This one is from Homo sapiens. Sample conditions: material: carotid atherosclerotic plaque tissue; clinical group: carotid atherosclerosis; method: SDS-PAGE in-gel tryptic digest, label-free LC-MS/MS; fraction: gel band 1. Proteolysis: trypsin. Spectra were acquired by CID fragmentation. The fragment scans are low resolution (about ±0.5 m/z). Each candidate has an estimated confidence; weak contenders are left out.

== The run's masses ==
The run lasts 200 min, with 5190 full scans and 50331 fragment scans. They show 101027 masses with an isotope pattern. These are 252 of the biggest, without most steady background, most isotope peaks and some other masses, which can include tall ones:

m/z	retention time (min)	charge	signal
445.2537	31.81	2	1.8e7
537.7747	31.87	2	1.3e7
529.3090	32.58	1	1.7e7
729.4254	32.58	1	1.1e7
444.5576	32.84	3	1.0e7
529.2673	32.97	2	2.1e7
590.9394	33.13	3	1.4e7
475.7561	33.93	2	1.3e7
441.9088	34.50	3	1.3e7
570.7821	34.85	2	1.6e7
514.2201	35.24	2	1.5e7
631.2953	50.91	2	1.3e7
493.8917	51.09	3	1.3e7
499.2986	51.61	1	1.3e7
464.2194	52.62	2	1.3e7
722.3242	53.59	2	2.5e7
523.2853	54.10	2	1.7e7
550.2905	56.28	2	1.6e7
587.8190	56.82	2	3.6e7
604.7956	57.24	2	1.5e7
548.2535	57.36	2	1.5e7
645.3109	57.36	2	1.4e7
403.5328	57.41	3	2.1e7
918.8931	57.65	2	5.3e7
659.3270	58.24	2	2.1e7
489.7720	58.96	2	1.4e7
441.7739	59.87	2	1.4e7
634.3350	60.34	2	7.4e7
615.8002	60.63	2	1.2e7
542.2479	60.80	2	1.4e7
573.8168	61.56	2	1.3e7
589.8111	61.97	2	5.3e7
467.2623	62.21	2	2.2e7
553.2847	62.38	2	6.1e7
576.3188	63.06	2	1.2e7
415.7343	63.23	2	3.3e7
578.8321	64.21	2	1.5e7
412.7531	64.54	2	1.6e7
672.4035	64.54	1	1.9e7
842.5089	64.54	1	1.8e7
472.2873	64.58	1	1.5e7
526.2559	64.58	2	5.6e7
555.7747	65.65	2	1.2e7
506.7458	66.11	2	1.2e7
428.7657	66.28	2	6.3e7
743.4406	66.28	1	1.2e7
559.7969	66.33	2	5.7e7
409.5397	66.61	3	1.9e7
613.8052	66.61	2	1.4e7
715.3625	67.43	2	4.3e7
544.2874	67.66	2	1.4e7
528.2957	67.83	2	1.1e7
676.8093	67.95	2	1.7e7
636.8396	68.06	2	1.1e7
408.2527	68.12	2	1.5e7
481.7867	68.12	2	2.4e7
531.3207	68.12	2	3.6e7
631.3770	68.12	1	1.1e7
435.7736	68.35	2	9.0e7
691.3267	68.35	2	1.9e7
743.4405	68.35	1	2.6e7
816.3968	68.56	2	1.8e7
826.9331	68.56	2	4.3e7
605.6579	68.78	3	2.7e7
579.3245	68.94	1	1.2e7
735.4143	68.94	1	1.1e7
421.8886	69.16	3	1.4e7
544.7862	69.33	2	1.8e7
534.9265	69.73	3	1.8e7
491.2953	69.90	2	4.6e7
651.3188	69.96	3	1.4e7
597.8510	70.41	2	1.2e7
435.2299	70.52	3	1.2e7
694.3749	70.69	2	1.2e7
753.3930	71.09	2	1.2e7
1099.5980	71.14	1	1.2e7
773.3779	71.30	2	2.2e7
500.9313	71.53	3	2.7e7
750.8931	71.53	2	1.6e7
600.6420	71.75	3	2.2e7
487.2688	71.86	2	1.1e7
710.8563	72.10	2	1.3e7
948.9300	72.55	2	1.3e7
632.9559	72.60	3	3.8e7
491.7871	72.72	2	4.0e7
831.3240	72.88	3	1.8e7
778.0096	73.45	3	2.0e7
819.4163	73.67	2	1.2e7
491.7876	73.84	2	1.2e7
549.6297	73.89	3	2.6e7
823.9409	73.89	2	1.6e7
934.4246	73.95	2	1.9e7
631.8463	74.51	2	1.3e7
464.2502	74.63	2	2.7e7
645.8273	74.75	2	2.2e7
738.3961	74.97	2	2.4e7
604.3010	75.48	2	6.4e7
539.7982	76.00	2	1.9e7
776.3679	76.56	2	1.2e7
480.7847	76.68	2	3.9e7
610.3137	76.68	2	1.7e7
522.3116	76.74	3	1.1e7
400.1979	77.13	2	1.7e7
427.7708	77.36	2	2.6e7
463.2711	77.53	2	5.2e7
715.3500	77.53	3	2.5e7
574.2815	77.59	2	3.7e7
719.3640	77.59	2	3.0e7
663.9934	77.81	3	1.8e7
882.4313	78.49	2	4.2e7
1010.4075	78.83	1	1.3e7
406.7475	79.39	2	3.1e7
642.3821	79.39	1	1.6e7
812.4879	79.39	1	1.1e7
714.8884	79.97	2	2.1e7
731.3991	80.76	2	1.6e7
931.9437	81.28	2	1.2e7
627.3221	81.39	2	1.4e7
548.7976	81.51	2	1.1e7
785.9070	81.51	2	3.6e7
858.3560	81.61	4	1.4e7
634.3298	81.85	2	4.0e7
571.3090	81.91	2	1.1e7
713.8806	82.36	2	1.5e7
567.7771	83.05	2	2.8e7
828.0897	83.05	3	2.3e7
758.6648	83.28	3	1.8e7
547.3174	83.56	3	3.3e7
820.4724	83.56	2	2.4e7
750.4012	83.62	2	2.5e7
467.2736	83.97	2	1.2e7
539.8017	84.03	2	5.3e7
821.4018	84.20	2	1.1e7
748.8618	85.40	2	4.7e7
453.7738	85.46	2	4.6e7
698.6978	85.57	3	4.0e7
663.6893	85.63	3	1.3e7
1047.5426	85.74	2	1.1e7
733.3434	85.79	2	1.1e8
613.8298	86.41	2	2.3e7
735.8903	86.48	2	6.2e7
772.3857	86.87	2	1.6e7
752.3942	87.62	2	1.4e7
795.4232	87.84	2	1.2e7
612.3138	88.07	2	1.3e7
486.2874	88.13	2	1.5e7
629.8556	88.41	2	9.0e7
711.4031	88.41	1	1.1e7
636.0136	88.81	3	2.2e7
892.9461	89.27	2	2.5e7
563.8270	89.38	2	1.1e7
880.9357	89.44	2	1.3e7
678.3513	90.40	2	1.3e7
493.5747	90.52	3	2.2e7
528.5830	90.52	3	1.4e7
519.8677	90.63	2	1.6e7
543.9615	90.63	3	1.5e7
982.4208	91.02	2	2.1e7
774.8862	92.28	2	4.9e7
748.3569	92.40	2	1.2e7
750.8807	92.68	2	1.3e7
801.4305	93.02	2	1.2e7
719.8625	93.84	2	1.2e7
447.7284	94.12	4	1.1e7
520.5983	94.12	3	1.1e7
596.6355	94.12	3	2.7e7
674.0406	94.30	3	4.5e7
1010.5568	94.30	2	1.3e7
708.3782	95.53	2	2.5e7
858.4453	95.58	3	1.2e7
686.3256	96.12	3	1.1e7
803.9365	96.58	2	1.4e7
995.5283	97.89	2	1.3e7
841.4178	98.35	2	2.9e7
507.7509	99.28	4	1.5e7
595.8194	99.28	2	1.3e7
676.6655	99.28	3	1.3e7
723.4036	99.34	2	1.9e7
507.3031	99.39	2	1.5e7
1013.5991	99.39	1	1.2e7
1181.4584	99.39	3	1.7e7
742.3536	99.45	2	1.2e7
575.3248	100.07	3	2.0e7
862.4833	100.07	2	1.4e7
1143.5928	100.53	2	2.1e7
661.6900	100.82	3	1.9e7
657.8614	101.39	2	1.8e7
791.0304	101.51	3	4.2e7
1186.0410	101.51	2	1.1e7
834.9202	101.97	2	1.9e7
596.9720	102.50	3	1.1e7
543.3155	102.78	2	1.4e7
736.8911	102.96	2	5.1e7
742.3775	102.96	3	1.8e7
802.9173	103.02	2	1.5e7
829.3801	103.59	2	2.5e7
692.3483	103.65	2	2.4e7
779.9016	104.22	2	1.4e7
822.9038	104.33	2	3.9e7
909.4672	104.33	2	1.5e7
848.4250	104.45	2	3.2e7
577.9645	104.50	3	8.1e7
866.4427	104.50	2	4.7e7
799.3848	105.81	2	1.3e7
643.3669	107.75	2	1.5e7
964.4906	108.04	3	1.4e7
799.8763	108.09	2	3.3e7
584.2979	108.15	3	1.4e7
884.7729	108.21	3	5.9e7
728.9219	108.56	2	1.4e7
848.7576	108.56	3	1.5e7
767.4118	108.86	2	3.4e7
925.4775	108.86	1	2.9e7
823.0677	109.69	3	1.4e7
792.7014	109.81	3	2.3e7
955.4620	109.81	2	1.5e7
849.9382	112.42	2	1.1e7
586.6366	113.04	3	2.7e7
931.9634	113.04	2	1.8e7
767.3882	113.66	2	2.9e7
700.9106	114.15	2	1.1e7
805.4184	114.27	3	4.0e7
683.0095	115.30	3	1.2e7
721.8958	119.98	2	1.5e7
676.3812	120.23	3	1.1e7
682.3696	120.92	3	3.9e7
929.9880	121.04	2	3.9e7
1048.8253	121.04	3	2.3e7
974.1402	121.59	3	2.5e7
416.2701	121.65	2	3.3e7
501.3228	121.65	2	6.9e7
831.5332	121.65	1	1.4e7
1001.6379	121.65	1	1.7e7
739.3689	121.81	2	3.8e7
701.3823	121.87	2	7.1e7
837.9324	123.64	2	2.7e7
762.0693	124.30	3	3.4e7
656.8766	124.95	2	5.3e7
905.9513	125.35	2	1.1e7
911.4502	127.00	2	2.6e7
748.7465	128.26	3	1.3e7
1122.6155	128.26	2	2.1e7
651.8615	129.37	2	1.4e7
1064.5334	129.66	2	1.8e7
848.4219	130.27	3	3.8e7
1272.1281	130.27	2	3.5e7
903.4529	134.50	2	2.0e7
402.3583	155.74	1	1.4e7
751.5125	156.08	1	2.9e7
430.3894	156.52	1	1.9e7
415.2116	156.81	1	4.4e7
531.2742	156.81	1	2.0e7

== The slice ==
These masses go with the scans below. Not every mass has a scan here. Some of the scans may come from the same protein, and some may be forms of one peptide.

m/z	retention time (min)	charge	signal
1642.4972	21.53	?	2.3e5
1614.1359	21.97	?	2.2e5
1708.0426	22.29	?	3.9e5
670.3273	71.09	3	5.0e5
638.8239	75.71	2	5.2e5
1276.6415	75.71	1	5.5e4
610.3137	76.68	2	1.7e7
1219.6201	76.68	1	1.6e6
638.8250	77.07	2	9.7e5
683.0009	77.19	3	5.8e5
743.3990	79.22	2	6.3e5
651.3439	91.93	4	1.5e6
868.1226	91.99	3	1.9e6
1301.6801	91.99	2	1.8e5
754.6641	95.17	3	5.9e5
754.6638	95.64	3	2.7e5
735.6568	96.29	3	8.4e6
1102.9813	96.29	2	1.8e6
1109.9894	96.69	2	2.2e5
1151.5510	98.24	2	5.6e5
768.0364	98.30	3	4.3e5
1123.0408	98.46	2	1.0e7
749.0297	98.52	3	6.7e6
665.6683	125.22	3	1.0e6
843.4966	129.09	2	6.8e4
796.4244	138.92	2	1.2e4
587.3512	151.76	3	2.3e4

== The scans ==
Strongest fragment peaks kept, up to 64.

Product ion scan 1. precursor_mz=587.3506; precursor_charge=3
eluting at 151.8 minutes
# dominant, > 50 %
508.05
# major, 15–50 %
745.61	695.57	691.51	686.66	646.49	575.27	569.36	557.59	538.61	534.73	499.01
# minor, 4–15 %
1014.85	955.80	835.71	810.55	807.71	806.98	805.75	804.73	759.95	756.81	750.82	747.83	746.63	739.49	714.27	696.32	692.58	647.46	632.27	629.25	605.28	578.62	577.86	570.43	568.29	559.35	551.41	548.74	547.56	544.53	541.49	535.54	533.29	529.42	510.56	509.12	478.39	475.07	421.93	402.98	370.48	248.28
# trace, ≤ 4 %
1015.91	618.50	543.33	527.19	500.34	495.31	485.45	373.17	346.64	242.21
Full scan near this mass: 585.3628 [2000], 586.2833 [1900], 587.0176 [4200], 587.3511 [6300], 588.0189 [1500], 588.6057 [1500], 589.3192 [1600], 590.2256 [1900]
Match: GALQYLVPILTQTLTK at M+1
Estimated confidence: 85%
Could also be: none in contention
Fragment matches:
m/z 242.21: b3
m/z 248.28: y2
m/z 370.48: b4
m/z 402.98: y7++
m/z 421.93: b8++
m/z 478.39: b9++
m/z 499.01: y9-H2O++
m/z 508.05: y9++
m/z 533.29: b5
m/z 548.74: y10-H2O++
m/z 557.59: y10++
m/z 618.50: a6
m/z 646.49: b6
m/z 647.46: b6 isotope
m/z 686.66: y12-H2O++
m/z 691.51: y6
m/z 692.58: y6 isotope
m/z 695.57: y12++
m/z 745.61: b7
m/z 746.63: b7 isotope
m/z 750.82: y13-H2O++
m/z 756.81: b14++
m/z 804.73: y7
m/z 805.75: y7 isotope
m/z 955.80: b9
m/z 1014.85: y9
m/z 1015.91: y9 isotope

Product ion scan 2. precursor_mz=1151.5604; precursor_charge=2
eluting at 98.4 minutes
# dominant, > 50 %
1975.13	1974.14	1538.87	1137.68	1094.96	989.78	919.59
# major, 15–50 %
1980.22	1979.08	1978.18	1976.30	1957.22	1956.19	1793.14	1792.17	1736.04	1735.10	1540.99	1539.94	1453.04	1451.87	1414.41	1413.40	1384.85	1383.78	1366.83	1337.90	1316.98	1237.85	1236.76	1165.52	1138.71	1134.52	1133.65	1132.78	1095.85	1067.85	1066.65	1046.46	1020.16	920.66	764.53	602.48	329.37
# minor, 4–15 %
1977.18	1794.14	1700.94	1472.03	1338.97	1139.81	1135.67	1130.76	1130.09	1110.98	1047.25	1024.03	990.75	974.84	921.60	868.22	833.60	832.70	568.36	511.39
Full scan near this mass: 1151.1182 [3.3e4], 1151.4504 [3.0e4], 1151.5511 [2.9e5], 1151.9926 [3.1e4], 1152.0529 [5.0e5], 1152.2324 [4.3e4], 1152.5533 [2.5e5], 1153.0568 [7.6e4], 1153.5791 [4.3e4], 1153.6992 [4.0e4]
Match: unknown

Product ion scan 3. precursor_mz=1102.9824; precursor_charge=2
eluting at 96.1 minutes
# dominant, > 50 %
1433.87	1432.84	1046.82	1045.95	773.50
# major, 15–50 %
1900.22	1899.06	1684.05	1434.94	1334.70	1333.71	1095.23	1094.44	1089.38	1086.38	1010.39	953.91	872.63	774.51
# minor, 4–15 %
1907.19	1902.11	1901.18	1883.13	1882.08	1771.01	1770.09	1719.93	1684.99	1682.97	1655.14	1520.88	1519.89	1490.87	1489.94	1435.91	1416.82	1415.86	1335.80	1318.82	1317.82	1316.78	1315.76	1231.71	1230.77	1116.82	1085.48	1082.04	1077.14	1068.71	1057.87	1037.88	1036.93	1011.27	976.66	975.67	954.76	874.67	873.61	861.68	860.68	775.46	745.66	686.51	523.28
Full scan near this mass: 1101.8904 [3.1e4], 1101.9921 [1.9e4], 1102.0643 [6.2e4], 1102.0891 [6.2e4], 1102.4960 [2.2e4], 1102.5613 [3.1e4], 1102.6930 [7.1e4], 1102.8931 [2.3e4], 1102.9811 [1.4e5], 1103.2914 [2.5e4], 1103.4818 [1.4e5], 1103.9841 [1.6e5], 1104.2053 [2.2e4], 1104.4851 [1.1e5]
Match: DAIWTERPFNSDSYSEC[+57.0215]K
Estimated confidence: 99%
Could also be: none in contention
Source protein: Target of Nesh-SH3 (ABI3BP, Q7Z7G0)
Fragment matches:
m/z 523.28: y4
m/z 686.51: y5
m/z 745.66: y12++
m/z 773.50: y6
m/z 774.51: y6 isotope
m/z 860.68: y14++
m/z 872.63: b7
m/z 873.61: b7 isotope
m/z 975.67: y8
m/z 1010.39: y16++
m/z 1045.95: y17++
m/z 1094.44: p-H2O++
m/z 1116.82: b9
m/z 1230.77: b10
m/z 1231.71: b10 isotope
m/z 1315.76: y11-H2O
m/z 1317.82: b11
m/z 1318.82: b11 isotope
m/z 1333.71: y11
m/z 1334.70: y11 isotope
m/z 1415.86: b12-NH3
m/z 1432.84: b12
m/z 1433.87: b12 isotope
m/z 1489.94: y12
m/z 1490.87: y12 isotope
m/z 1519.89: b13
m/z 1520.88: b13 isotope
m/z 1682.97: b14
m/z 1719.93: y14
m/z 1770.09: b15
m/z 1771.01: b15 isotope
m/z 1882.08: b16-NH3
m/z 1883.13: b16-NH3 isotope
m/z 1899.06: b16
m/z 1900.22: b16 isotope

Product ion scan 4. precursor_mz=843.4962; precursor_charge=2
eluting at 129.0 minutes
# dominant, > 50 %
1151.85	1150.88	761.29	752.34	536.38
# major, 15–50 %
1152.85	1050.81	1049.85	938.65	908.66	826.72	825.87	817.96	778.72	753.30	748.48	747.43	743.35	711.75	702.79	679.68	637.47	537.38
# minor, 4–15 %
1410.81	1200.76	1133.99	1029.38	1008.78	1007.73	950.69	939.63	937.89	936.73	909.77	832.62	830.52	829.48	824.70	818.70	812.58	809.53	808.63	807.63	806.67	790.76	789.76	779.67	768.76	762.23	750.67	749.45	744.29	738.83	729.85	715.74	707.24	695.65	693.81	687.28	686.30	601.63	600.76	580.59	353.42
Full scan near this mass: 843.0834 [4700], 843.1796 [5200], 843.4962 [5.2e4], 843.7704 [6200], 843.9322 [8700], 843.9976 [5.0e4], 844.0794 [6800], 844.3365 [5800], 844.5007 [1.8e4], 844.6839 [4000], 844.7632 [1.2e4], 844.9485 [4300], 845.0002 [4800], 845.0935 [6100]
Match: KPLQLVVGTLTPSSVF
Estimated confidence: 99%
Could also be: none in contention
Source protein: Target of Nesh-SH3 (ABI3BP, Q7Z7G0)
Fragment matches:
m/z 536.38: y5
m/z 537.38: y5 isotope
m/z 580.59: b5
m/z 637.47: y6
m/z 679.68: b6
m/z 711.75: b14++
m/z 750.67: a7 or y7
m/z 761.29: b15++
m/z 778.72: b7
m/z 779.67: b7 isotope
m/z 818.70: b8-NH3
m/z 908.66: y9
m/z 909.77: y9 isotope
m/z 936.73: b9
m/z 1007.73: y10
m/z 1008.78: y10 isotope
m/z 1049.85: b10
m/z 1050.81: b10 isotope
m/z 1133.99: b11-NH3
m/z 1150.88: b11
m/z 1151.85: b11 isotope

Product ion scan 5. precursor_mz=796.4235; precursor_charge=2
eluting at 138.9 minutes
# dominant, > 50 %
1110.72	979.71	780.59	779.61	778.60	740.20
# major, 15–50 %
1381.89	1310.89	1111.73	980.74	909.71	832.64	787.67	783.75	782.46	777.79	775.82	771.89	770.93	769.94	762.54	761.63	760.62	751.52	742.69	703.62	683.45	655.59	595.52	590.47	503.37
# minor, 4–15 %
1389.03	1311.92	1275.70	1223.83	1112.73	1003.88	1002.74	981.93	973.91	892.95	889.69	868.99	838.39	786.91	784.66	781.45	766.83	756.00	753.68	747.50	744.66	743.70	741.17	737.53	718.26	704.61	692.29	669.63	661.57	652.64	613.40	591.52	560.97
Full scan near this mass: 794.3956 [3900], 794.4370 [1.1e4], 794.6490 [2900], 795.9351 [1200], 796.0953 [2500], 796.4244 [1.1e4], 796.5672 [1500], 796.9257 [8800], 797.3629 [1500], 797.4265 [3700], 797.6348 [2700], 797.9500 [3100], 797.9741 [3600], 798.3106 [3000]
Match: no peptide assigned

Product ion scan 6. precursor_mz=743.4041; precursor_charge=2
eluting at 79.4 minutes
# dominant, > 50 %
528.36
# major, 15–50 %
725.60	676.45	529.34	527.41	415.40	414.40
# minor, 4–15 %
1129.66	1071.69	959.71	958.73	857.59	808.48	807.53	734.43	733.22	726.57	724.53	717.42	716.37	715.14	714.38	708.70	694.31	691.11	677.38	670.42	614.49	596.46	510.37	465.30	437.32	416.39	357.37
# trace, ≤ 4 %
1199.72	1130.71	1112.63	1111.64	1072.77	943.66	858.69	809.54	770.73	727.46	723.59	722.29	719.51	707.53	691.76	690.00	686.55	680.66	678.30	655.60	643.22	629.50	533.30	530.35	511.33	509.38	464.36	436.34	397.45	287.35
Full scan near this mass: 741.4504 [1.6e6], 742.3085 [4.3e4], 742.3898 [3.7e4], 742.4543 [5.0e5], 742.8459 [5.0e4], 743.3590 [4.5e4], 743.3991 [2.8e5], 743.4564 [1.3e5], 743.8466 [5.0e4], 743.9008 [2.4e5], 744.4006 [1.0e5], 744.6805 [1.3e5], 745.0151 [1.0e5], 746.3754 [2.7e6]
Match: no reliable match

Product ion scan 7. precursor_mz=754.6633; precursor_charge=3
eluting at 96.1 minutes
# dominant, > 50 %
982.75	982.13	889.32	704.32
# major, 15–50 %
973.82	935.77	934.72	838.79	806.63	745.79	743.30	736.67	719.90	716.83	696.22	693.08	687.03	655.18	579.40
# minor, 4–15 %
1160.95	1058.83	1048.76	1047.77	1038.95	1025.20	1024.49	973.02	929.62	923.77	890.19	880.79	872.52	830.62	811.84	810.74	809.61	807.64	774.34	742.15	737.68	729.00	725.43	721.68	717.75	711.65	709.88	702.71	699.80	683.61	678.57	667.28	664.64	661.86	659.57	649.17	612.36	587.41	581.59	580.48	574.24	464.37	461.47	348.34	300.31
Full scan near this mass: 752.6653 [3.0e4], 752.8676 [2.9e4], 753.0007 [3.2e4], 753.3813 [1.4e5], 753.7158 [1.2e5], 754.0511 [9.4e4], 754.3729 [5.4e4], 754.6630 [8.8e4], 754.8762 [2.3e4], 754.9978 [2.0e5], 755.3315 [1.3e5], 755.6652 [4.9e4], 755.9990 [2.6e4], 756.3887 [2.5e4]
Against scan 3, the neutral mass is about 57.02 Da heavier. Recurring here: scan 3's b7. Moved by the same mass, divided by the ion's charge: scan 3's y5 to 743.30, y14++ to 889.32, y16++ to 1038.95.
Match: DAIWTERPFNSDSYSE[+57.0215]C[+57.0215]K
Estimated confidence: 70%
Could also be: none in contention
Source protein: Target of Nesh-SH3 (ABI3BP, Q7Z7G0), if the peptide is right
Fragment matches:
m/z 300.31: b3
m/z 587.41: b5
m/z 655.18: y15+++
m/z 659.57: b11++
m/z 693.08: y16+++
m/z 696.22: y11++
m/z 716.83: b12++
m/z 725.43: y5-H2O
m/z 743.30: y5
m/z 838.79: y13++
m/z 872.52: b7
m/z 889.32: y14++
m/z 973.02: y15-H2O++
m/z 982.13: y15++
m/z 1038.95: y16++

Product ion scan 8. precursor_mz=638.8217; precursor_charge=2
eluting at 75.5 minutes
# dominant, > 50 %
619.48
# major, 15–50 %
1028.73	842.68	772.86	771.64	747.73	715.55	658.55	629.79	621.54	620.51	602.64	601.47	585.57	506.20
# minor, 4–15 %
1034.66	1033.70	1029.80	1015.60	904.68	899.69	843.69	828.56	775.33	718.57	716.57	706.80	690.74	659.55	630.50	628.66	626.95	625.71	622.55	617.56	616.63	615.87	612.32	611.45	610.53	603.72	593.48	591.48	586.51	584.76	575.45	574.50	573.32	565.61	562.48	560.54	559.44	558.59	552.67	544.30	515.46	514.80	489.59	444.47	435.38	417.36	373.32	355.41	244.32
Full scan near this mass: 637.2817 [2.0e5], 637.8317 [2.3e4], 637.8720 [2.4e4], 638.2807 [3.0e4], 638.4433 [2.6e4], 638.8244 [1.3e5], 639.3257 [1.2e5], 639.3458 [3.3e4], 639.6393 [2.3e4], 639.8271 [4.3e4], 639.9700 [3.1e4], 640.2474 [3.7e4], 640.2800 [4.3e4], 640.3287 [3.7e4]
Match: FTE[+57.0215]AIVDAEPK
Estimated confidence: 85%
Could also be: none in contention
Source protein: Target of Nesh-SH3 (ABI3BP, Q7Z7G0)
Fragment matches:
m/z 244.32: y2
m/z 355.41: y3-H2O
m/z 373.32: y3
m/z 417.36: b3-H2O
m/z 435.38: b3
m/z 444.47: y4
m/z 559.44: y5
m/z 560.54: y5 isotope
m/z 565.61: y10++
m/z 591.48: a5
m/z 601.47: b5-H2O
m/z 619.48: b5
m/z 620.51: b5 isotope
m/z 658.55: y6
m/z 659.55: y6 isotope
m/z 718.57: b6
m/z 771.64: y7
m/z 842.68: y8
m/z 843.69: y8 isotope
m/z 904.68: b8
m/z 1015.60: b9-H2O
m/z 1028.73: y9
m/z 1029.80: y9 isotope
m/z 1033.70: b9
m/z 1034.66: b9 isotope

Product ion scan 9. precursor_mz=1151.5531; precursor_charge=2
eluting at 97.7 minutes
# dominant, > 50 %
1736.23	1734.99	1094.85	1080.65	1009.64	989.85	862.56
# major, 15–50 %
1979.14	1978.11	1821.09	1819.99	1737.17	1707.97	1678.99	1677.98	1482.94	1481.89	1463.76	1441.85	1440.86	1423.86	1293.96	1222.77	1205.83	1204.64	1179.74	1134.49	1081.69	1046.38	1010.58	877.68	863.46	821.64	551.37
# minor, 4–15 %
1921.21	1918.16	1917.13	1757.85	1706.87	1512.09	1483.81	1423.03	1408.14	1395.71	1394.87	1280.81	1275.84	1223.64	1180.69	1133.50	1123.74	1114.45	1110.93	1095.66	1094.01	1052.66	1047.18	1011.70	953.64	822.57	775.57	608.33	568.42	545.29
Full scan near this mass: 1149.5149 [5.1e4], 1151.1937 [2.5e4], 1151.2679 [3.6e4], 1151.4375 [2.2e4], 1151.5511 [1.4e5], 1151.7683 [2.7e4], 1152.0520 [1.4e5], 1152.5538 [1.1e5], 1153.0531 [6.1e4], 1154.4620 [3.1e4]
Match: NPLGE[+57.0215]GPVSNTVAFSTESADPR
Estimated confidence: 85%
Could also be: none in contention
Source protein: Target of Nesh-SH3 (ABI3BP, Q7Z7G0)
Fragment matches:
m/z 545.29: y5
m/z 551.37: b5-NH3
m/z 568.42: b5
m/z 608.33: b6-NH3
m/z 775.57: y7
m/z 821.64: b8
m/z 822.57: b8 isotope
m/z 862.56: y8
m/z 863.46: y8 isotope
m/z 989.85: y19++
m/z 1009.64: y9
m/z 1010.58: y9 isotope
m/z 1046.38: y20++
m/z 1080.65: y10
m/z 1081.69: y10 isotope
m/z 1094.85: y21++
m/z 1123.74: b11
m/z 1179.74: y11
m/z 1180.69: y11 isotope
m/z 1222.77: b12
m/z 1223.64: b12 isotope
m/z 1275.84: b13-H2O
m/z 1280.81: y12
m/z 1394.87: y13
m/z 1395.71: y13 isotope
m/z 1423.86: b14-NH3
m/z 1440.86: b14
m/z 1441.85: b14 isotope
m/z 1481.89: y14
m/z 1482.94: y14 isotope
m/z 1677.98: y16
m/z 1678.99: y16 isotope
m/z 1734.99: y17
m/z 1757.85: b17
m/z 1978.11: y19
m/z 1979.14: y19 isotope

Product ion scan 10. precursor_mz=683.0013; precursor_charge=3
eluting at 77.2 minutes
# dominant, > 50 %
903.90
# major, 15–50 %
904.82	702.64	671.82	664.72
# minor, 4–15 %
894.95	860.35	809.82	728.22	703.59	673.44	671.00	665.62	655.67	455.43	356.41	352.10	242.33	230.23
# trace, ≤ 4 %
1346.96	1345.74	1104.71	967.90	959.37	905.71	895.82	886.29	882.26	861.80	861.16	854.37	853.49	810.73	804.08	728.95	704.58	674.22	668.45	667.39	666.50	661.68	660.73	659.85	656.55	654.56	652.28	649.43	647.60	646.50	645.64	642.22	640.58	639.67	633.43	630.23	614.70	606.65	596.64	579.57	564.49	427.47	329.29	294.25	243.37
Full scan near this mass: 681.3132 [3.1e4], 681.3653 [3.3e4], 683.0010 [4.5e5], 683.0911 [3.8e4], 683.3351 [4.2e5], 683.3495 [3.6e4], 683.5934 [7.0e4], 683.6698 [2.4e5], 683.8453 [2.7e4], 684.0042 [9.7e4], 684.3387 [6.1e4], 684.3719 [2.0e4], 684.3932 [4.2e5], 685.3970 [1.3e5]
Match: IQSTYD[+57.0215]QDHTVPAYVPR
Estimated confidence: 15%
Could also be: IQSTYDQDH[+57.0215]TVPAYVPR (prob. 10%); IQSTYDQD[+57.0215]HTVPAYVPR (prob. 10%)
Same sequence; the site is what is uncertain.
Source protein: Target of Nesh-SH3 (ABI3BP, Q7Z7G0), if the peptide is right
Fragment matches, assuming the first:
m/z 242.33: b2
m/z 329.29: b3
m/z 645.64: y16+++
m/z 664.72: b11-H2O++ or b11-NH3++
m/z 673.44: b11++
m/z 702.64: y6
m/z 703.59: y6 isotope
m/z 728.22: y12++
m/z 860.35: y14++
m/z 903.90: y15++

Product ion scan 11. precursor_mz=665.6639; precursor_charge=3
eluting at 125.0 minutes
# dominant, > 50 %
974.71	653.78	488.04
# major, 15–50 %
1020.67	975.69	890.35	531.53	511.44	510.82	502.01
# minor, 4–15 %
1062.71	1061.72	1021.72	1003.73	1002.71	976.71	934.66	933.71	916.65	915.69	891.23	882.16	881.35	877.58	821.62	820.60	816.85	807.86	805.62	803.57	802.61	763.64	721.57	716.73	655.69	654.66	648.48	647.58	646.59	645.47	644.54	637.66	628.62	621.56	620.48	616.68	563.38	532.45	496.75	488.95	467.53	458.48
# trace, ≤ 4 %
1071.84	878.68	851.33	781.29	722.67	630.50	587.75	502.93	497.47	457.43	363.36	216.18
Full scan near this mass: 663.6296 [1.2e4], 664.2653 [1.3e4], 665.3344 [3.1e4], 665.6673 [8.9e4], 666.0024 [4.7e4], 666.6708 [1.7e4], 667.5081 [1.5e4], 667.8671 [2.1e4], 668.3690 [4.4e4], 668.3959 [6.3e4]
Match: NTFAEVTGLSPGVTYYFK at M+1
Estimated confidence: 90%
Could also be: none in contention
Source protein: Fibronectin (FN1, P02751)
Fragment matches:
m/z 216.18: b2
m/z 363.36: b3
m/z 457.43: y3
m/z 458.48: b9-H2O++
m/z 467.53: b9++
m/z 488.04: y8++
m/z 502.01: b10-H2O++
m/z 510.82: b10++
m/z 531.53: y9++
m/z 563.38: b5
m/z 616.68: y11++
m/z 620.48: y4
m/z 637.66: b13++
m/z 644.54: b6-H2O
m/z 716.73: y13++
m/z 721.57: y5
m/z 722.67: y5 isotope
m/z 763.64: b7
m/z 781.29: y14++
m/z 816.85: y15++
m/z 820.60: y6 or b8
m/z 877.58: y7
m/z 878.68: y7 isotope
m/z 881.35: y16-H2O++
m/z 890.35: y16++
m/z 933.71: b9
m/z 934.66: b9 isotope
m/z 974.71: y8
m/z 975.69: y8 isotope
m/z 1002.71: b10-H2O
m/z 1020.67: b10
m/z 1021.72: b10 isotope
m/z 1061.72: y9
m/z 1062.71: y9 isotope

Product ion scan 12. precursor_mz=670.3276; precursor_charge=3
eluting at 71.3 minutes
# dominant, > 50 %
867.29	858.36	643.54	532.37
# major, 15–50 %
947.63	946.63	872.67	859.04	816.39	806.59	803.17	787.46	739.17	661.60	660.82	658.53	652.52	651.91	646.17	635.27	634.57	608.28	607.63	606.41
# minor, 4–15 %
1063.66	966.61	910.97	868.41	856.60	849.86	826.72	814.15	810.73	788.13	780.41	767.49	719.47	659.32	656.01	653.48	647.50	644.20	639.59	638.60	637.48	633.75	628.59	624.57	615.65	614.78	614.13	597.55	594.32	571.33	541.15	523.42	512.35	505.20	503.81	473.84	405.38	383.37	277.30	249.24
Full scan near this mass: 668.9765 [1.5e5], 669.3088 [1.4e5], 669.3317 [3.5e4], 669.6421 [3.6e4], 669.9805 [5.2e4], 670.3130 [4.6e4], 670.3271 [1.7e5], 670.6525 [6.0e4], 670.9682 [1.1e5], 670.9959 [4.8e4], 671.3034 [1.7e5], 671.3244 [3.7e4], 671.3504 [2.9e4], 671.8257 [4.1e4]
Match: YIQKPDNSPC[+57.0215]SITD[+57.0215]SVK
Estimated confidence: 70%
Could also be: none in contention
Source protein: Target of Nesh-SH3 (ABI3BP, Q7Z7G0), if the peptide is right
Fragment matches:
m/z 249.24: a2
m/z 277.30: b2
m/z 405.38: b3
m/z 473.84: b8++
m/z 505.20: y4
m/z 523.42: y9-H2O++
m/z 532.37: y9++
m/z 606.41: y5
m/z 646.17: b11++
m/z 719.47: y6
m/z 739.17: y13++
m/z 803.17: y14++
m/z 806.59: y7
m/z 867.29: y15++
m/z 946.63: b8
m/z 947.63: b8 isotope
m/z 966.61: y8
m/z 1063.66: y9

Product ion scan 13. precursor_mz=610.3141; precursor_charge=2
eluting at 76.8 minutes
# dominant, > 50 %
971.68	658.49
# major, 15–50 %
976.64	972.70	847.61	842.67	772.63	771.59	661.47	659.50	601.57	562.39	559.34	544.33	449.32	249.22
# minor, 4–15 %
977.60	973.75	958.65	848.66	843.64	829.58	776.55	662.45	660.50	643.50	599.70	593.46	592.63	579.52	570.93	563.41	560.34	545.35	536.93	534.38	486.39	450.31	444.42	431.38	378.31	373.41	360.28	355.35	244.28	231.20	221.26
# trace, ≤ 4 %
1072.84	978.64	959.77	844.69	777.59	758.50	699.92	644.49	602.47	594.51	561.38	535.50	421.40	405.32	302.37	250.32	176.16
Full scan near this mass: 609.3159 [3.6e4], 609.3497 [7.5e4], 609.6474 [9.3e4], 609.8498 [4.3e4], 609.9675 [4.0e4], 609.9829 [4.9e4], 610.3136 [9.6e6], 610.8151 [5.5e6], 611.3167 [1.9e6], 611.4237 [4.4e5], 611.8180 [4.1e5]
Relative to scan 8, this peptide measures about 57.02 Da lighter. Recurring here: scan 8's y2, y3, y4, y5, y6, y7 and y8. Moved by the same mass: that scan's b3 to 378.31, b5 to 562.39, b6 to 661.47, b8 to 847.61, b9 to 976.64.
Match: FTEAIVDAEPK
Estimated confidence: 99%
Could also be: none in contention
Source protein: Target of Nesh-SH3 (ABI3BP, Q7Z7G0)
Fragment matches:
m/z 221.26: a2
m/z 231.20: b2-H2O
m/z 244.28: y2
m/z 249.22: b2
m/z 355.35: y3-H2O
m/z 360.28: b3-H2O
m/z 373.41: y3
m/z 378.31: b3
m/z 421.40: a4
m/z 431.38: b4-H2O
m/z 444.42: y4
m/z 449.32: b4
m/z 450.31: b4 isotope
m/z 486.39: y9++
m/z 536.93: y10++
m/z 544.33: b5-H2O
m/z 545.35: b5-H2O isotope
m/z 559.34: y5
m/z 560.34: y5 isotope
m/z 562.39: b5
m/z 563.41: b5 isotope
m/z 601.57: p-H2O++
m/z 643.50: b6-H2O
m/z 644.49: b6-H2O isotope
m/z 658.49: y6
m/z 659.50: y6 isotope
m/z 661.47: b6
m/z 662.45: b6 isotope
m/z 758.50: b7-H2O
m/z 771.59: y7
m/z 772.63: y7 isotope
m/z 776.55: b7
m/z 777.59: b7 isotope
m/z 829.58: b8-H2O
m/z 842.67: y8
m/z 843.64: y8 isotope
m/z 847.61: b8
m/z 848.66: b8 isotope
m/z 958.65: b9-H2O
m/z 959.77: b9-H2O isotope
m/z 971.68: y9
m/z 972.70: y9 isotope
m/z 976.64: b9
m/z 977.60: b9 isotope
m/z 1072.84: y10

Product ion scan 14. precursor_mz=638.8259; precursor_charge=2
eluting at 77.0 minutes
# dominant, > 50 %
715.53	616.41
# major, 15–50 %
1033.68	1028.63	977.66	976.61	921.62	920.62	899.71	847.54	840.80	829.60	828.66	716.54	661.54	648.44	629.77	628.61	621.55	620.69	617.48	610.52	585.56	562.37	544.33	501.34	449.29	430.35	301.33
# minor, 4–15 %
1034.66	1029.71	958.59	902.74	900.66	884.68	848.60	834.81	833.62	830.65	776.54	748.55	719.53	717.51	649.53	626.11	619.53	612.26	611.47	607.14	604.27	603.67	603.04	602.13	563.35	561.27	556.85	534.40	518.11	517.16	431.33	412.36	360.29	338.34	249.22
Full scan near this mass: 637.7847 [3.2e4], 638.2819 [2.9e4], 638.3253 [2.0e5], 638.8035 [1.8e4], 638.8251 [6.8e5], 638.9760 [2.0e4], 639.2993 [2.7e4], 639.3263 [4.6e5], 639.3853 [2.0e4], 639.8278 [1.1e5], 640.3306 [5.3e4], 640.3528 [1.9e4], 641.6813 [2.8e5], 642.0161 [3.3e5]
Match: FTEAIVDAEPK[+57.0215]
Estimated confidence: 30%
Could also be: FTEAIVDAE[+57.0215]PK (prob. 15%)
Same sequence; the site is what is uncertain.
Source protein: Target of Nesh-SH3 (ABI3BP, Q7Z7G0), if the peptide is right
Fragment matches, assuming the first:
m/z 249.22: b2
m/z 301.33: y2
m/z 360.29: b3-H2O
m/z 412.36: y3-H2O
m/z 430.35: y3
m/z 449.29: b4
m/z 501.34: y4
m/z 534.40: a5
m/z 544.33: b5-H2O
m/z 562.37: b5
m/z 563.35: b5 isotope
m/z 616.41: y5
m/z 617.48: y5 isotope
m/z 661.54: b6
m/z 715.53: y6
m/z 716.54: y6 isotope
m/z 748.55: a7
m/z 776.54: b7
m/z 828.66: y7
m/z 829.60: y7 isotope
m/z 847.54: b8
m/z 848.60: b8 isotope
m/z 899.71: y8
m/z 900.66: y8 isotope
m/z 958.59: b9-H2O
m/z 976.61: b9
m/z 977.66: b9 isotope
m/z 1028.63: y9
m/z 1029.71: y9 isotope

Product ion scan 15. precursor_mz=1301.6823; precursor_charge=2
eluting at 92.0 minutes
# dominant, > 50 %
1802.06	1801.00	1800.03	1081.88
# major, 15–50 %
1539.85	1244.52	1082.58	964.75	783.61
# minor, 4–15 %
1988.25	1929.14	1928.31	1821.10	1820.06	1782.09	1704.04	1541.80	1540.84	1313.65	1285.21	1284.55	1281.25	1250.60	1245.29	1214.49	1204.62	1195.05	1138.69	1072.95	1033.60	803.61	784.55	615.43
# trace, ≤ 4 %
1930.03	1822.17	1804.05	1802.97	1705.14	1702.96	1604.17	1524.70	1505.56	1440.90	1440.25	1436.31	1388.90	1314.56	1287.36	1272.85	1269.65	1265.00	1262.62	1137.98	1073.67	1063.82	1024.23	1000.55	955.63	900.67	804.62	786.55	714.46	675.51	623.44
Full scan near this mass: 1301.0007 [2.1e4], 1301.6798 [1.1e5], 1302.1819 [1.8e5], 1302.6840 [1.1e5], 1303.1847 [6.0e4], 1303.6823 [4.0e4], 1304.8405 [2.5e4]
Match: DVLLPHKPYPEVSQSEPAPLETR
Estimated confidence: 99%
Could also be: none in contention
Source protein: Target of Nesh-SH3 (ABI3BP, Q7Z7G0)
Fragment matches:
m/z 615.43: y5
m/z 675.51: b6
m/z 783.61: y7
m/z 784.55: y7 isotope
m/z 786.55: b7-NH3
m/z 803.61: b7
m/z 804.62: b7 isotope
m/z 900.67: b8
m/z 964.75: y17++
m/z 1063.82: b9
m/z 1081.88: y19++
m/z 1244.52: y22++
m/z 1272.85: b11-NH3
m/z 1313.65: y12
m/z 1314.56: y12 isotope
m/z 1388.90: b12
m/z 1539.85: y14
m/z 1540.84: y14 isotope
m/z 1702.96: y15
m/z 1782.09: y16-H2O
m/z 1800.03: y16
m/z 1801.00: y16 isotope
m/z 1820.06: b16
m/z 1821.10: b16 isotope
m/z 1988.25: b18

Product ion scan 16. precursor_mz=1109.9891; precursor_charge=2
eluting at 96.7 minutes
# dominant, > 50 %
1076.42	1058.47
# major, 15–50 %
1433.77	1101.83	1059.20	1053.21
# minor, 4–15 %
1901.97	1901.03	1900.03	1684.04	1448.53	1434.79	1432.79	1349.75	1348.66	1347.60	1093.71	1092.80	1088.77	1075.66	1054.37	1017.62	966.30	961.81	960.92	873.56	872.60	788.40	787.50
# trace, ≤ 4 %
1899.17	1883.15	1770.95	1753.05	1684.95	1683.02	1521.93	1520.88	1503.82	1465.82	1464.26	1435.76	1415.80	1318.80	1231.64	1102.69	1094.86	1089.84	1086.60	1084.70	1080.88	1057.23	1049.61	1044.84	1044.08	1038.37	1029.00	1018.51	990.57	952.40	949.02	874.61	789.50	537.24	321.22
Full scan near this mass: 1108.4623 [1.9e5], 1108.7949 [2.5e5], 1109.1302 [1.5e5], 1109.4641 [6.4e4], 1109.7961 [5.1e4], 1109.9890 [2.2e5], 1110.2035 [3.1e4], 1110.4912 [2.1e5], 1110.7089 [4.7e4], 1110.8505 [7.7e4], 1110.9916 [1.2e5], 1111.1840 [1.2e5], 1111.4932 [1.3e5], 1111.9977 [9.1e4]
Match: DAIWTERPFNSDSYSEC[+71.0371]K
Estimated confidence: 35%
Could also be: none in contention
Source protein: Target of Nesh-SH3 (ABI3BP, Q7Z7G0), if the peptide is right
Fragment matches:
m/z 321.22: y2
m/z 537.24: y4
m/z 787.50: y6
m/z 872.60: b7
m/z 1086.60: y9-NH3
m/z 1088.77: a9
m/z 1347.60: y11
m/z 1415.80: b12-NH3
m/z 1432.79: b12
m/z 1503.82: y12
m/z 1683.02: b14
m/z 1753.05: b15-NH3

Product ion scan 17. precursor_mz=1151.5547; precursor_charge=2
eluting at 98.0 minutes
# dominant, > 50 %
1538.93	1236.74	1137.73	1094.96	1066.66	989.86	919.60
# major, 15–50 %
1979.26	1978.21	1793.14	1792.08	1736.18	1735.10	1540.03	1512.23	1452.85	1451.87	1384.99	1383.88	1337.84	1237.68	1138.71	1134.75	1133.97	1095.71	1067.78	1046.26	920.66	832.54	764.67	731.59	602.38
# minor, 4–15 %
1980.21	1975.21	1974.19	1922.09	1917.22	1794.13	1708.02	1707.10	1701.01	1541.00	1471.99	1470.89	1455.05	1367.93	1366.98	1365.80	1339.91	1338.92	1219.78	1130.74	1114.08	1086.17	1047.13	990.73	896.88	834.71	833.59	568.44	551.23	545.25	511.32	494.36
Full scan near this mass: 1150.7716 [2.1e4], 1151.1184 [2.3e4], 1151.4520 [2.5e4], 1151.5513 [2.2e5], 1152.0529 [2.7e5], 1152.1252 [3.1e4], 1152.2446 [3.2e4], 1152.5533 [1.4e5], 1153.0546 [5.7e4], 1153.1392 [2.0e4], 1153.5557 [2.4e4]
Same precursor as scan 9 and at about the same time. A modification may sit on another residue here, which would move the fragments between the two sites. Shared peaks include scan 9's y19, y19++, y20++ and y21++.
Match: NPLGEGPVSNTVAFSTESAD[+57.0215]PR
Estimated confidence: 55%
Could also be: NPLGEGPVSNTVAFSTE[+57.0215]SADPR (prob. 15%)
Same sequence; the site is what is uncertain.
Source protein: Target of Nesh-SH3 (ABI3BP, Q7Z7G0), if the peptide is right
Fragment matches, assuming the first:
m/z 494.36: b5-NH3
m/z 511.32: b5
m/z 568.44: b6
m/z 602.38: y5
m/z 731.59: y6
m/z 764.67: b8
m/z 832.54: y7
m/z 896.88: y17++
m/z 919.60: y8
m/z 920.66: y8 isotope
m/z 989.86: y19++
m/z 1046.26: y20++
m/z 1066.66: y9 or b11
m/z 1094.96: y21++
m/z 1137.73: y10
m/z 1138.71: y10 isotope
m/z 1219.78: b13-NH3 or y11-NH3
m/z 1236.74: y11
m/z 1237.68: y11 isotope
m/z 1337.84: y12
m/z 1338.92: y12 isotope
m/z 1365.80: b14-H2O
m/z 1366.98: b14-H2O isotope
m/z 1383.88: b14
m/z 1384.99: b14 isotope
m/z 1451.87: y13
m/z 1470.89: b15
m/z 1471.99: b15 isotope
m/z 1538.93: y14
m/z 1540.03: y14 isotope
m/z 1701.01: b17
m/z 1735.10: y16
m/z 1736.18: y16 isotope
m/z 1792.08: y17
m/z 1793.14: y17 isotope
m/z 1978.21: y19
m/z 1979.26: y19 isotope

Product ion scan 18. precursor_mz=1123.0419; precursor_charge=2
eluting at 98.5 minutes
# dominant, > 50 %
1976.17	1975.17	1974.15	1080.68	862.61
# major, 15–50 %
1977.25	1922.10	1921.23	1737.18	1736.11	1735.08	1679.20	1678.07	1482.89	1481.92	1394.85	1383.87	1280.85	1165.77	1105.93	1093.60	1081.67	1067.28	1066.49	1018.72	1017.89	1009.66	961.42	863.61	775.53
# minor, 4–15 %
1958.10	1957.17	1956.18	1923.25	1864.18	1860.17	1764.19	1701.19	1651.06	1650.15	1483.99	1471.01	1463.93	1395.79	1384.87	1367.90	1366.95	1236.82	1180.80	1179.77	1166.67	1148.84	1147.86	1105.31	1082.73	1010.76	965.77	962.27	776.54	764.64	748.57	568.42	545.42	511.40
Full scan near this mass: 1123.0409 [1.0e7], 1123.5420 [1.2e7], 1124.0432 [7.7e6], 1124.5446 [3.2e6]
Relative to scan 9, the neutral mass is about 57.02 Da lighter. Shared peaks include that scan's y9, y10, y11, y12, y13, y14, y16 and y17. Shifted by that mass: that scan's b5 to 511.40, b8 to 764.64, b12 to 1165.77, b14 to 1383.87, y19 to 1921.23.
Match: NPLGEGPVSNTVAFSTESADPR
Estimated confidence: 99%
Could also be: none in contention
Source protein: Target of Nesh-SH3 (ABI3BP, Q7Z7G0)
Fragment matches:
m/z 511.40: b5
m/z 545.42: y5
m/z 568.42: b6
m/z 764.64: b8
m/z 775.53: y7
m/z 776.54: y7 isotope
m/z 862.61: y8
m/z 863.61: y8 isotope
m/z 961.42: y19++
m/z 965.77: b10
m/z 1009.66: y9
m/z 1010.76: y9 isotope
m/z 1017.89: y20++
m/z 1066.49: y21++
m/z 1080.68: y10
m/z 1081.67: y10 isotope
m/z 1147.86: b12-H2O
m/z 1148.84: b12-NH3
m/z 1165.77: b12
m/z 1166.67: b12 isotope
m/z 1179.77: y11
m/z 1180.80: y11 isotope
m/z 1236.82: b13
m/z 1280.85: y12
m/z 1366.95: b14-NH3
m/z 1367.90: b14-NH3 isotope
m/z 1383.87: b14
m/z 1384.87: b14 isotope
m/z 1394.85: y13
m/z 1395.79: y13 isotope
m/z 1463.93: y14-H2O
m/z 1471.01: b15
m/z 1481.92: y14
m/z 1482.89: y14 isotope
m/z 1678.07: y16
m/z 1679.20: y16 isotope
m/z 1735.08: y17
m/z 1736.11: y17 isotope
m/z 1864.18: y18
m/z 1921.23: y19
m/z 1922.10: y19 isotope
m/z 1956.18: b20-H2O
m/z 1957.17: b20-NH3
m/z 1958.10: b20-NH3 isotope
m/z 1974.15: b20
m/z 1975.17: b20 isotope

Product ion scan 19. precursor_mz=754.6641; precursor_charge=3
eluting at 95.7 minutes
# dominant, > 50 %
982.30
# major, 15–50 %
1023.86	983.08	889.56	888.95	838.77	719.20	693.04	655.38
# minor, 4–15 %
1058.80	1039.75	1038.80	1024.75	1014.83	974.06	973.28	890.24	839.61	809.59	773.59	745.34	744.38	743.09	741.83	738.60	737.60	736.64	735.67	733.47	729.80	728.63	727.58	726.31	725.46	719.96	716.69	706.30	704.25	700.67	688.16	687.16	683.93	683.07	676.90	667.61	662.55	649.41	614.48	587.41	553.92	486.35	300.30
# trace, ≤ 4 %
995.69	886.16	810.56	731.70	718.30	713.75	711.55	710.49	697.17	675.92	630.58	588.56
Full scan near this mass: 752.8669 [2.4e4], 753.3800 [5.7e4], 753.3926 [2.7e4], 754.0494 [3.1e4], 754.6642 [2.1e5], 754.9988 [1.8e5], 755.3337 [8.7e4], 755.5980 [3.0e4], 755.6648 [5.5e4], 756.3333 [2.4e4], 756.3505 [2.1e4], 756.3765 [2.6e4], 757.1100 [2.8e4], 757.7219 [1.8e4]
Match: DAIWTE[+57.0215]RPFNSDSYSEC[+57.0215]K
Estimated confidence: 35%
Could also be: DAIWTERPFNSD[+57.0215]SYSEC[+57.0215]K (prob. 15%); DAIWTERPFNSDSYSE[+57.0215]C[+57.0215]K (prob. 15%)
Same sequence; the site is what is uncertain.
Source protein: Target of Nesh-SH3 (ABI3BP, Q7Z7G0), if the peptide is right
Fragment matches, assuming the first:
m/z 300.30: b3
m/z 486.35: b4
m/z 693.04: y16+++
m/z 716.69: y17+++
m/z 838.77: y13++
m/z 888.95: y14++
m/z 982.30: y15++
m/z 1038.80: y16++

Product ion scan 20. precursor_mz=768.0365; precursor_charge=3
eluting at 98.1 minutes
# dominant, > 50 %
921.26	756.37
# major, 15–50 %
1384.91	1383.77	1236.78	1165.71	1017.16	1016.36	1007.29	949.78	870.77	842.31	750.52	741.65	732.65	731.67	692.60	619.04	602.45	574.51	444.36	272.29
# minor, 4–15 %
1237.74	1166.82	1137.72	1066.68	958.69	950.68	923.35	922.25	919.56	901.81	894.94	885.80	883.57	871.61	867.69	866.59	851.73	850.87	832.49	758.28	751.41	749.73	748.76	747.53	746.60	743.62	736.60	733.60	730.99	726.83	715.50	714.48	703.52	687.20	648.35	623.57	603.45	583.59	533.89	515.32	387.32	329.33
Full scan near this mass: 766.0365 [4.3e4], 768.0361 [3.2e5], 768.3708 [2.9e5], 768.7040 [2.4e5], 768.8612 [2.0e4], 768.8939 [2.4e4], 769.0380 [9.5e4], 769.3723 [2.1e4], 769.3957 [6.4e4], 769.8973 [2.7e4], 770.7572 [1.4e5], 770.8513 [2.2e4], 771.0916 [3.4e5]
Compared with scan 18, the neutral mass is about 57.02 Da heavier. Shared peaks include scan 18's b12 and b14. Moved by the same mass: scan 18's y5 to 602.45, y7 to 832.49, y8 to 919.56, y10 to 1137.72.
Match: NPLGEGPVSNTVAFSTESAD[+57.0215]PR
Estimated confidence: 70%
Could also be: none in contention
Source protein: Target of Nesh-SH3 (ABI3BP, Q7Z7G0), if the peptide is right
Fragment matches:
m/z 272.29: y2
m/z 444.36: y3
m/z 515.32: y4
m/z 533.89: b11++ or y9++
m/z 574.51: b12-H2O++
m/z 583.59: b12++
m/z 602.45: y5
m/z 603.45: y5 isotope
m/z 619.04: y11++ or b13++
m/z 692.60: b14++
m/z 714.48: y6-NH3
m/z 746.60: b8-H2O
m/z 832.49: y7
m/z 850.87: b17++
m/z 919.56: y8
m/z 921.26: b19-H2O++
m/z 1007.29: b20-H2O++
m/z 1016.36: b20++
m/z 1066.68: b11 or y9
m/z 1137.72: y10
m/z 1165.71: b12
m/z 1166.82: b12 isotope
m/z 1236.78: b13 or y11
m/z 1383.77: b14
m/z 1384.91: b14 isotope

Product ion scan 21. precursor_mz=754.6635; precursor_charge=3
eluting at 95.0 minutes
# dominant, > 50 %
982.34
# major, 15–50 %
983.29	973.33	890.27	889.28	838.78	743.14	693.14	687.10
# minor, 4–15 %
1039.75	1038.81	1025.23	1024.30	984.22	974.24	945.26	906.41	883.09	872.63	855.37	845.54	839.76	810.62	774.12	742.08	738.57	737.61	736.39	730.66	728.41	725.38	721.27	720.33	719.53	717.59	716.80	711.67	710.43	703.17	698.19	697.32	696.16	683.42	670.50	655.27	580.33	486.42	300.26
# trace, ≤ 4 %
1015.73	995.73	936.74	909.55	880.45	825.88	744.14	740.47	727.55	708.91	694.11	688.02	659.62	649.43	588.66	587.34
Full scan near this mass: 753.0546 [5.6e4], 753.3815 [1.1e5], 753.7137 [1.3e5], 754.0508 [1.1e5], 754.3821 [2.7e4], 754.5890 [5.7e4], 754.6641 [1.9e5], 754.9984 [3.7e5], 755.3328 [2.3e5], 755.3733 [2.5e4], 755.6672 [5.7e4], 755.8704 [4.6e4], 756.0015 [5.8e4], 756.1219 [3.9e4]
Relative to scan 3, this peptide measures about 57.02 Da heavier. Recurring here: scan 3's b7. Shifted by that mass, divided by the ion's charge: that scan's y4 to 580.33, y5 to 743.14, y12++ to 774.12, y14++ to 889.28.
Match: DAIWTERPFNSDSYSE[+57.0215]C[+57.0215]K
Estimated confidence: 70%
Could also be: none in contention
Source protein: Target of Nesh-SH3 (ABI3BP, Q7Z7G0), if the peptide is right
Fragment matches:
m/z 300.26: b3
m/z 486.42: b4
m/z 580.33: y4
m/z 587.34: b5
m/z 655.27: y15+++
m/z 696.16: y11++
m/z 716.80: b12++ or y17+++
m/z 725.38: y5-H2O
m/z 743.14: y5
m/z 744.14: y5 isotope
m/z 774.12: y12++
m/z 838.78: y13++
m/z 872.63: b7
m/z 889.28: y14++
m/z 973.33: y15-H2O++ or y15-NH3++
m/z 982.34: y15++

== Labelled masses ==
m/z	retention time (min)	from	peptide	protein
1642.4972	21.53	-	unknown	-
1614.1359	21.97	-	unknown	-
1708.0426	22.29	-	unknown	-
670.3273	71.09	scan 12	YIQKPDNSPC[+57.0215]SITD[+57.0215]SVK (uncertain)	ABI3BP, if the peptide is right
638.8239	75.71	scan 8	FTE[+57.0215]AIVDAEPK	ABI3BP
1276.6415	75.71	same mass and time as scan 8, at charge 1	FTE[+57.0215]AIVDAEPK	ABI3BP
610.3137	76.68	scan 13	FTEAIVDAEPK	ABI3BP
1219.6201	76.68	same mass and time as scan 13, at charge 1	FTEAIVDAEPK	ABI3BP
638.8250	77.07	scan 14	FTEAIVDAEPK[+57.0215] (only a guess)	ABI3BP, if the peptide is right
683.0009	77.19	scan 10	IQSTYD[+57.0215]QDHTVPAYVPR (only a guess)	ABI3BP, if the peptide is right
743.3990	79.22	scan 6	unknown	-
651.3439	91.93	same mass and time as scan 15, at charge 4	DVLLPHKPYPEVSQSEPAPLETR	ABI3BP
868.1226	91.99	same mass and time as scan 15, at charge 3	DVLLPHKPYPEVSQSEPAPLETR	ABI3BP
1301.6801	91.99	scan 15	DVLLPHKPYPEVSQSEPAPLETR	ABI3BP
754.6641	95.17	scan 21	DAIWTERPFNSDSYSE[+57.0215]C[+57.0215]K (uncertain)	ABI3BP, if the peptide is right
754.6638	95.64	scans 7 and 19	DAIWTERPFNSDSYSE[+57.0215]C[+57.0215]K (uncertain)	ABI3BP, if the peptide is right
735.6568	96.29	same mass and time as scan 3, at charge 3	DAIWTERPFNSDSYSEC[+57.0215]K	ABI3BP
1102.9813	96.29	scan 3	DAIWTERPFNSDSYSEC[+57.0215]K	ABI3BP
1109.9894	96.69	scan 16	DAIWTERPFNSDSYSEC[+71.0371]K (only a guess)	ABI3BP, if the peptide is right
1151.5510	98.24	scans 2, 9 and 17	NPLGE[+57.0215]GPVSNTVAFSTESADPR	ABI3BP
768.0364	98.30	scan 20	NPLGEGPVSNTVAFSTESAD[+57.0215]PR (uncertain)	ABI3BP, if the peptide is right
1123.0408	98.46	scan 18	NPLGEGPVSNTVAFSTESADPR	ABI3BP
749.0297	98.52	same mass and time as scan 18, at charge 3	NPLGEGPVSNTVAFSTESADPR	ABI3BP
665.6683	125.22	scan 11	NTFAEVTGLSPGVTYYFK at M+1	FN1
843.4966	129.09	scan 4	KPLQLVVGTLTPSSVF	ABI3BP
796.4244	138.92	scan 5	unknown	-
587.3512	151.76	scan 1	GALQYLVPILTQTLTK at M+1	-

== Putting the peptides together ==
- Scans 3, 4, 8, 9, 13, 15 and 18: 5 peptides of Target of Nesh-SH3 (ABI3BP, Q7Z7G0). These scans cover residues 81-91, 116-131, 579-601, 908-929 and 939-956 of its 1068 residues. Scans 7, 10, 12, 14, 16, 17, 19, 20 and 21 may belong here too.